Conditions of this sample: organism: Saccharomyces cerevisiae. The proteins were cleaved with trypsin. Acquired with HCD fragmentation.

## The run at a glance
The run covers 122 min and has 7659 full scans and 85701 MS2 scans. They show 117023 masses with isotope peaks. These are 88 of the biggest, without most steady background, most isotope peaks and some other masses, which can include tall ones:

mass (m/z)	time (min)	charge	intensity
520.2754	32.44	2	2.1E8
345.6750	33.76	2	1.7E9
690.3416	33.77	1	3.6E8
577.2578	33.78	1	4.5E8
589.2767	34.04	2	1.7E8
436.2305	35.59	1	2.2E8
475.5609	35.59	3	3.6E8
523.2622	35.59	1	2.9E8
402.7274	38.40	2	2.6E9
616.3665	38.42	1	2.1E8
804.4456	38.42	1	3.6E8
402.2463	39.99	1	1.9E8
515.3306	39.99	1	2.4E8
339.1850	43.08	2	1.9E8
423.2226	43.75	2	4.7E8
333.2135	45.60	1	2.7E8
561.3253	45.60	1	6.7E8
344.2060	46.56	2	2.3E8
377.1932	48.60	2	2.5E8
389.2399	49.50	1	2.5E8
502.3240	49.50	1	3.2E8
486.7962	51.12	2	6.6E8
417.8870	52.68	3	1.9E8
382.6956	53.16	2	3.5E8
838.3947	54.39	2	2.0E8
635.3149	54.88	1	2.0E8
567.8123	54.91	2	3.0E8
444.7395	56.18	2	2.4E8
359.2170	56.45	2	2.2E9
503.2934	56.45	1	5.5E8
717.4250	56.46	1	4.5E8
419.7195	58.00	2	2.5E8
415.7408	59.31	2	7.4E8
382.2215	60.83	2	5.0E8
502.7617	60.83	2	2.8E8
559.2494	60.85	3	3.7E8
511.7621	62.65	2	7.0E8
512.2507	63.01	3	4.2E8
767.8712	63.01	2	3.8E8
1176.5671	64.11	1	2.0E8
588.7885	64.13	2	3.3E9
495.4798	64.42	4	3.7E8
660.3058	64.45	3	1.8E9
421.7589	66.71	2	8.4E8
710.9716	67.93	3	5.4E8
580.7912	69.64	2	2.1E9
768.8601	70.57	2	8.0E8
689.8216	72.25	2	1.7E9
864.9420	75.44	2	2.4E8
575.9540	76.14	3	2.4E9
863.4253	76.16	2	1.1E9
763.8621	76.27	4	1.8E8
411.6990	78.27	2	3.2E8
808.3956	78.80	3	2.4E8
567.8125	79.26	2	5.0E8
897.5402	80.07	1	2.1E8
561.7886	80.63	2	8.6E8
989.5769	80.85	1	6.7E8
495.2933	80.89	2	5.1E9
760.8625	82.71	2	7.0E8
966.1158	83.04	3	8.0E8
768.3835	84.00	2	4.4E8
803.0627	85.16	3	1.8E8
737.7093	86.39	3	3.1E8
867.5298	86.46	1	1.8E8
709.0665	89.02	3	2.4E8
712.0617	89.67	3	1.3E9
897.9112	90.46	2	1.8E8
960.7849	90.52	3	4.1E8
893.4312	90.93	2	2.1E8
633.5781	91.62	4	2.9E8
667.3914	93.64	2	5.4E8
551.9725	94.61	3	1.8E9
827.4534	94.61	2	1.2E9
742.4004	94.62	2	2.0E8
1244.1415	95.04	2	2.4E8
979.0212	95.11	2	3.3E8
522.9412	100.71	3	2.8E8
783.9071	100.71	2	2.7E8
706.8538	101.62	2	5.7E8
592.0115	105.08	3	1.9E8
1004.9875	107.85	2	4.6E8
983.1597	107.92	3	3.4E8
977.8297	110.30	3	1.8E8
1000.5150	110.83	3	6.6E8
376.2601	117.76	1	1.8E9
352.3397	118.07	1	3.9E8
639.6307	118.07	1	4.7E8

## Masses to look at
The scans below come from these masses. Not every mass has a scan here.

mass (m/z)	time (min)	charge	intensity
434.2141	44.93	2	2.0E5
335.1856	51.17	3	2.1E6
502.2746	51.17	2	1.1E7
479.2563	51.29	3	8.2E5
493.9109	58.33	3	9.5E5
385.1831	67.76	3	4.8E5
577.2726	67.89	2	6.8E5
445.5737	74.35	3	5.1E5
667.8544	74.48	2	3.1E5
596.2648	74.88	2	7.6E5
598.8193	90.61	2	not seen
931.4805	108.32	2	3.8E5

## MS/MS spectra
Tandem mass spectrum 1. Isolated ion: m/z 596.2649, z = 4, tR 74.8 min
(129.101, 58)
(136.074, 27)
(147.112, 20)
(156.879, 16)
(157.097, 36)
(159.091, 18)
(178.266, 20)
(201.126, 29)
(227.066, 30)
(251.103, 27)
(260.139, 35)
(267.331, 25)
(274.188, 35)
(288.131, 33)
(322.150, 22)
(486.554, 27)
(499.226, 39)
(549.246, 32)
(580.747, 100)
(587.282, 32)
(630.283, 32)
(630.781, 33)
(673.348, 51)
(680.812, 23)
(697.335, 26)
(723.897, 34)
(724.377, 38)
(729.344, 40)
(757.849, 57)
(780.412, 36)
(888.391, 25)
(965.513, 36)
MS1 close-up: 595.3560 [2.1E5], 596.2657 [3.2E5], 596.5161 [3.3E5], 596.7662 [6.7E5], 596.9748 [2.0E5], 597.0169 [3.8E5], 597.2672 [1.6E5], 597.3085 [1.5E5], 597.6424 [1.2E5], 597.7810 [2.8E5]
Best candidate: GVTWYSC[+71.0371]GPTVYDASHM[+15.9949]GHAR 90%
Peak labels: 129.101 a2; 136.074 imm. Y; 157.097 b2; 159.091 imm. W; 201.126 int. VT; 251.103 int. YS; 486.554 y13^3+; 499.226 y9^2+; 580.747 y10^2+; 587.282 y5; 630.283 y11^2+; 630.781 y11^2+ 13C; 680.812 y12^2+; 697.335 y13-CH4SO^2+; 729.344 y13^2+; 757.849 y14^2+; 888.391 y16^2+

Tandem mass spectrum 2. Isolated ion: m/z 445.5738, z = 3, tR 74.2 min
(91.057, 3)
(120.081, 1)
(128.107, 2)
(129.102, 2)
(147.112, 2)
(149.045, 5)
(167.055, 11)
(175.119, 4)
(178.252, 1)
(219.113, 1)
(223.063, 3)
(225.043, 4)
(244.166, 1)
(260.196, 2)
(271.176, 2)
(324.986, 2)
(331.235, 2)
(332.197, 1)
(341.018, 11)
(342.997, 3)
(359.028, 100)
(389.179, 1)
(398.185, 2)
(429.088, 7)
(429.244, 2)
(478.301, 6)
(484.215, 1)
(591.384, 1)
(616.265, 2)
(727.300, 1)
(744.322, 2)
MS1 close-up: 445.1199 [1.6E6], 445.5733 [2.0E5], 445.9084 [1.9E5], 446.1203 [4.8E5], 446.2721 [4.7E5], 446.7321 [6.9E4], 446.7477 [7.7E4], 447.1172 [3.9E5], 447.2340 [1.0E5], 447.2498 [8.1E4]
Best candidate: ERDTNQIFALK 90%
Peak labels: 120.081 imm. F; 129.102 y1-H2O; 147.112 y1; 260.196 y2; 331.235 y3; 478.301 y4; 484.215 b4-H2O; 591.384 y5; 616.265 b5; 727.300 b6-NH3; 744.322 b6

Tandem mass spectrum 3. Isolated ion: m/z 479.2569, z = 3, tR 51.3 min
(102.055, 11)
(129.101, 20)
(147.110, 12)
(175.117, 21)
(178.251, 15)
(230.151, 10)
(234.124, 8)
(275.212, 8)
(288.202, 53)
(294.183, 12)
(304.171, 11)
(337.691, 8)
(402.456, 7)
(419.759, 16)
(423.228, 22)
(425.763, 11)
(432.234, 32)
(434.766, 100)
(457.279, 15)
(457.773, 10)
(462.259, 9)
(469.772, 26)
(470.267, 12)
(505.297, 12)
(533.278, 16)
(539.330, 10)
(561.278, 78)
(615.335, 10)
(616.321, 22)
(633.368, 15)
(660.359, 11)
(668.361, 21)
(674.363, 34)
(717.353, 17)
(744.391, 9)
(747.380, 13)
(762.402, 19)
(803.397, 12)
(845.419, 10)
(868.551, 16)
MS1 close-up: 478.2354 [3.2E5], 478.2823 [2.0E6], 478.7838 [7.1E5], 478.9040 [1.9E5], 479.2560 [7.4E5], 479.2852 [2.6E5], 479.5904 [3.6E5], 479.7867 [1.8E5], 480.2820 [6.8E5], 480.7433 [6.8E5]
Best candidate: RFQELEQETKK 99%
Peak labels: 102.055 imm. E; 129.101 y1-H2O; 147.110 y1; 275.212 y2; 337.691 b5^2+; 432.234 b3; 505.297 y4; 561.278 b4; 615.335 y5-H2O; 616.321 y5-NH3; 633.368 y5; 674.363 b5; 744.391 y6-H2O; 762.402 y6; 803.397 b6

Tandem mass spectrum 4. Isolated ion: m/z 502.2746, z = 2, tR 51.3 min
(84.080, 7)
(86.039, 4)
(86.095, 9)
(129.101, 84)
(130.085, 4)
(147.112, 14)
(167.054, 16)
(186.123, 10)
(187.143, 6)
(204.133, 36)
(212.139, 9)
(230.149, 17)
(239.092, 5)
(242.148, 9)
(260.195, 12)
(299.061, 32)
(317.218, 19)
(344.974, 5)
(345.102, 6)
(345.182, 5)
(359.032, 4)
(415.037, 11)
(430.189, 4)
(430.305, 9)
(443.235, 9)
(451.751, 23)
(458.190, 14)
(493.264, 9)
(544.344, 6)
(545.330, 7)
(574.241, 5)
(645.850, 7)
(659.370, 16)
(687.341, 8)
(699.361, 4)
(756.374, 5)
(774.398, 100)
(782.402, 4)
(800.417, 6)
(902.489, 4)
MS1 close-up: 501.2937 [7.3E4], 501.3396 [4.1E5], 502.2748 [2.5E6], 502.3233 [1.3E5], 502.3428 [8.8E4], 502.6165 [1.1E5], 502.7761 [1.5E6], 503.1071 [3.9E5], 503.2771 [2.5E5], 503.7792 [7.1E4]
Best candidate: TQQTDLLGK 99%
Peak labels: 84.080 imm. K-NH3; 86.095 imm. L/I; 129.101 y1-H2O; 130.085 y1-NH3; 147.112 y1; 186.123 y2-H2O; 204.133 y2; 317.218 y3; 430.305 y4; 443.235 y8-NH3^2+; 451.751 y8^2+; 493.264 prec-H2O^2+; 545.330 y5; 574.241 b5; 687.341 b6; 782.402 b7-H2O; 800.417 b7; 902.489 y8

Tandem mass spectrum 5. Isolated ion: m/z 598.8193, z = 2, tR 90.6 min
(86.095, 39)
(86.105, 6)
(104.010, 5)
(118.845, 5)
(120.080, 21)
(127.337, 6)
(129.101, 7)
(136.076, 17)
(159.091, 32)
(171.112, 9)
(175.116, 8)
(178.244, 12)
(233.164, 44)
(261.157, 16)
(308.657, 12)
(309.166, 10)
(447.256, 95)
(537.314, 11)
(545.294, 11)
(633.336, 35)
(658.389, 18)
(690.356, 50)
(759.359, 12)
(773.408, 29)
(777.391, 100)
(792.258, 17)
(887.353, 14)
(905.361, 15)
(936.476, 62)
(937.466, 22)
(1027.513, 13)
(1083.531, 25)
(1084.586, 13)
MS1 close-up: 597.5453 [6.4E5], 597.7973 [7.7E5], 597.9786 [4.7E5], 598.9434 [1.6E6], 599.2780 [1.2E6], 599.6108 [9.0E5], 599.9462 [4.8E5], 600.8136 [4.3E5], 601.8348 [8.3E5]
Best candidate: IFYDLQLER 99%
Peak labels: 86.095 imm. L/I; 120.080 imm. F; 136.076 imm. Y; 175.116 y1; 233.164 a2; 261.157 b2; 545.294 y4; 658.389 y5; 773.408 y6; 936.476 y7; 1083.531 y8

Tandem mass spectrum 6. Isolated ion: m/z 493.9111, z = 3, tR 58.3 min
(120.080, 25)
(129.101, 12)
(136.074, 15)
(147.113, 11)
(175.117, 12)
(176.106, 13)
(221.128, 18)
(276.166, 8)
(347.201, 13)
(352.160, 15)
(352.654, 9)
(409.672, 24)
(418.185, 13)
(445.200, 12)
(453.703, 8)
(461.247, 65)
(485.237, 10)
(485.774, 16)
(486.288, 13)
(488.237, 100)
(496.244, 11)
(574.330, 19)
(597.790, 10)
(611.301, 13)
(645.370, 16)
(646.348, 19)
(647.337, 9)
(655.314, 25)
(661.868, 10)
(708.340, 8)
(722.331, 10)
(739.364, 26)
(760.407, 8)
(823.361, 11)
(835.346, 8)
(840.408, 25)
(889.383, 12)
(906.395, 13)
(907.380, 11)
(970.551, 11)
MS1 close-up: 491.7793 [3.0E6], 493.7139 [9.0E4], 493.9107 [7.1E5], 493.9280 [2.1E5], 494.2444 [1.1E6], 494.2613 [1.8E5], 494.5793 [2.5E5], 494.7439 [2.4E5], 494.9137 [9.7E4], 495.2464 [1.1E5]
Best candidate: unassigned

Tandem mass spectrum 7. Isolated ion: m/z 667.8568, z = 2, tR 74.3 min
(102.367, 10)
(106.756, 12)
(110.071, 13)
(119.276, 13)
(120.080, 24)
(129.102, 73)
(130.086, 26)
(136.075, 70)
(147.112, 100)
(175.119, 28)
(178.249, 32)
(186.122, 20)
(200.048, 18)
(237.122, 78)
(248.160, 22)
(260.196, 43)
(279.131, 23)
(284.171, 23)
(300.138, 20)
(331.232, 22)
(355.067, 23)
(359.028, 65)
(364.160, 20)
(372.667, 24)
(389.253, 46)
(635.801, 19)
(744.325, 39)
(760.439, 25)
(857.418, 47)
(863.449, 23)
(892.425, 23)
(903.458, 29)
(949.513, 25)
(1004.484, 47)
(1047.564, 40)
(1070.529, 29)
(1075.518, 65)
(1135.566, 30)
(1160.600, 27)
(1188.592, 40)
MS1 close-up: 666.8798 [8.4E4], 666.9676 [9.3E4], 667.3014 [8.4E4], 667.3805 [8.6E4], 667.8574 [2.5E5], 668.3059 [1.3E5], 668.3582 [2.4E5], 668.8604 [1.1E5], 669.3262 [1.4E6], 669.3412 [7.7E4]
The same neutral mass as scan 2, at another charge and at about the same time. Recurring here: scan 2's b6, y1, y2 and y3.
Best candidate: ERDTNQIFALK 99%
Peak labels: 120.080 imm. F; 129.102 y1-H2O; 130.086 y1-NH3; 147.112 y1; 260.196 y2; 331.232 y3; 364.160 b6-NH3^2+; 372.667 b6^2+; 744.325 b6; 857.418 b7; 1004.484 b8; 1075.518 b9; 1160.600 a10; 1188.592 b10

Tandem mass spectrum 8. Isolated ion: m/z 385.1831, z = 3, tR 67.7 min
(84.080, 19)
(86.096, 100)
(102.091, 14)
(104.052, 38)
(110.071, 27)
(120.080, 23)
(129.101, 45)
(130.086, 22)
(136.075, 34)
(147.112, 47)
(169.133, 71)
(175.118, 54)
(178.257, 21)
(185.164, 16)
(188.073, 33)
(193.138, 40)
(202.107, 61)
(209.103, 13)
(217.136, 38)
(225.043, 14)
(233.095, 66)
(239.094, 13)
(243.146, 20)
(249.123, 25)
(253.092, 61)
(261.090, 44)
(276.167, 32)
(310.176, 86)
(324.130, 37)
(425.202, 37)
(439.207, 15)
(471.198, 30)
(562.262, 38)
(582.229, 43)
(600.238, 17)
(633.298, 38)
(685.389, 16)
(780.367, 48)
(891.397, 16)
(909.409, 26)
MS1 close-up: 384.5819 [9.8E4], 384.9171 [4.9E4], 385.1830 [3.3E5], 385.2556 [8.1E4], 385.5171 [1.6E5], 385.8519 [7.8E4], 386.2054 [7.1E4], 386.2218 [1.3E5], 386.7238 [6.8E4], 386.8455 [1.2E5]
Best candidate: IMEFAHDYK 99%
Peak labels: 84.080 imm. K-NH3; 86.096 imm. L/I; 104.052 imm. M; 110.071 imm. H; 120.080 imm. F; 129.101 y1-H2O; 130.086 y1-NH3; 136.075 imm. Y; 147.112 y1; 209.103 int. AH; 217.136 a2; 233.095 int. ME-CO; 253.092 int. HD; 261.090 int. ME; 310.176 y2; 324.130 int. AHD; 425.202 y3; 471.198 int. FAHD; 562.262 y4; 633.298 y5; 780.367 y6; 891.397 y7-H2O; 909.409 y7

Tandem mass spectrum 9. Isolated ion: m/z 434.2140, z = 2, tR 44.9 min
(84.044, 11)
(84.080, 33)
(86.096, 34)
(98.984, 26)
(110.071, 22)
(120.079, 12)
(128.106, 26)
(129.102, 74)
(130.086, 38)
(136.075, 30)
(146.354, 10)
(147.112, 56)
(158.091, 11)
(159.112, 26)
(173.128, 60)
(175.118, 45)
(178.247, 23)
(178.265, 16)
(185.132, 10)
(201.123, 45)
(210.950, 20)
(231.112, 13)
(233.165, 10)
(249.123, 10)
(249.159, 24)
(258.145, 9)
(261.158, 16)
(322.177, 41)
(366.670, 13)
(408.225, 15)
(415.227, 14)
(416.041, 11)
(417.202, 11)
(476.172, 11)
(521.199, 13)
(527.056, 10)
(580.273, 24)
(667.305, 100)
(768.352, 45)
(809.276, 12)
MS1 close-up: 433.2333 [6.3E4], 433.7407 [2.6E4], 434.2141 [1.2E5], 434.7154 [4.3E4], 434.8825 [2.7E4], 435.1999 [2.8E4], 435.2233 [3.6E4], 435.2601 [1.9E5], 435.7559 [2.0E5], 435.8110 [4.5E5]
Best candidate: VTSGDNFK 99%
Peak labels: 84.080 imm. K-NH3; 120.079 imm. F; 129.102 y1-H2O; 130.086 y1-NH3; 147.112 y1; 173.128 a2; 201.123 b2; 408.225 y3; 580.273 y5; 667.305 y6; 768.352 y7

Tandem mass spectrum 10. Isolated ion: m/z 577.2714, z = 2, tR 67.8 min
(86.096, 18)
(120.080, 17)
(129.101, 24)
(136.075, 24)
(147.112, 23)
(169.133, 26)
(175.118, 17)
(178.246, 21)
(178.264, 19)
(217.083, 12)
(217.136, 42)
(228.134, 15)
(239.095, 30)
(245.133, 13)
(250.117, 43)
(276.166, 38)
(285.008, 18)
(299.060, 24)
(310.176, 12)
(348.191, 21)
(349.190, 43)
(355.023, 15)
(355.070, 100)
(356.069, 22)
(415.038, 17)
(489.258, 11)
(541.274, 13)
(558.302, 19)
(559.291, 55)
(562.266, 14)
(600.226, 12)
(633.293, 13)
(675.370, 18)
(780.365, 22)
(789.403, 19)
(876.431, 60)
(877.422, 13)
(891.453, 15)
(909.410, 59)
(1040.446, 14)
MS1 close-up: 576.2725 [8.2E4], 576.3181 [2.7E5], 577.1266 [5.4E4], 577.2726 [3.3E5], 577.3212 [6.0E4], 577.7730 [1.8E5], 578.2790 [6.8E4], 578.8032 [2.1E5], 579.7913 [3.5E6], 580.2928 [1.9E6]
Same neutral mass as scan 8, at another charge and at about the same time. Recurring here: that scan's y1, y2, y4, y5, y6 and y7.
Best candidate: IMEFAHDYK 99%
Peak labels: 86.096 imm. L/I; 120.080 imm. F; 129.101 y1-H2O; 136.075 imm. Y; 147.112 y1; 217.136 a2; 245.133 b2; 310.176 y2; 562.266 y4; 633.293 y5; 780.365 y6; 909.410 y7; 1040.446 y8

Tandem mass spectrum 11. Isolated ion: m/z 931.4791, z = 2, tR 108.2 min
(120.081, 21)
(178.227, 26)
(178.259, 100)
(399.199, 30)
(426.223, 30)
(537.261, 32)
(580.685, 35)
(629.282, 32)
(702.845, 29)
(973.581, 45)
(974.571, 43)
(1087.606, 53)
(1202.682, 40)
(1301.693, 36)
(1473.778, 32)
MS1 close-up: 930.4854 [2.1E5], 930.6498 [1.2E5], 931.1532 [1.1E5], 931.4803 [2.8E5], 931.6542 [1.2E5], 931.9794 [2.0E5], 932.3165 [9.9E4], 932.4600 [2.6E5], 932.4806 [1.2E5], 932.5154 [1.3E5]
Best candidate: DSSVTADVNPIENILFK 90%
Peak labels: 120.081 imm. F; 973.581 y8; 1087.606 y9; 1301.693 y11; 1473.778 y13

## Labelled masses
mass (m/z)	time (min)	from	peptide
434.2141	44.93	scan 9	VTSGDNFK
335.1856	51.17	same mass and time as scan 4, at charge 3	TQQTDLLGK
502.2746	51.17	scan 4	TQQTDLLGK
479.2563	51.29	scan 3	RFQELEQETKK
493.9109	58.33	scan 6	unknown
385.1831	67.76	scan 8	IMEFAHDYK
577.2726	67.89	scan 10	IMEFAHDYK
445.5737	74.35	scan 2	ERDTNQIFALK
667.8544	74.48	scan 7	ERDTNQIFALK
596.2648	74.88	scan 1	GVTWYSC[+71.0371]GPTVYDASHM[+15.9949]GHAR
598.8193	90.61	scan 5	IFYDLQLER
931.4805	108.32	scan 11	DSSVTADVNPIENILFK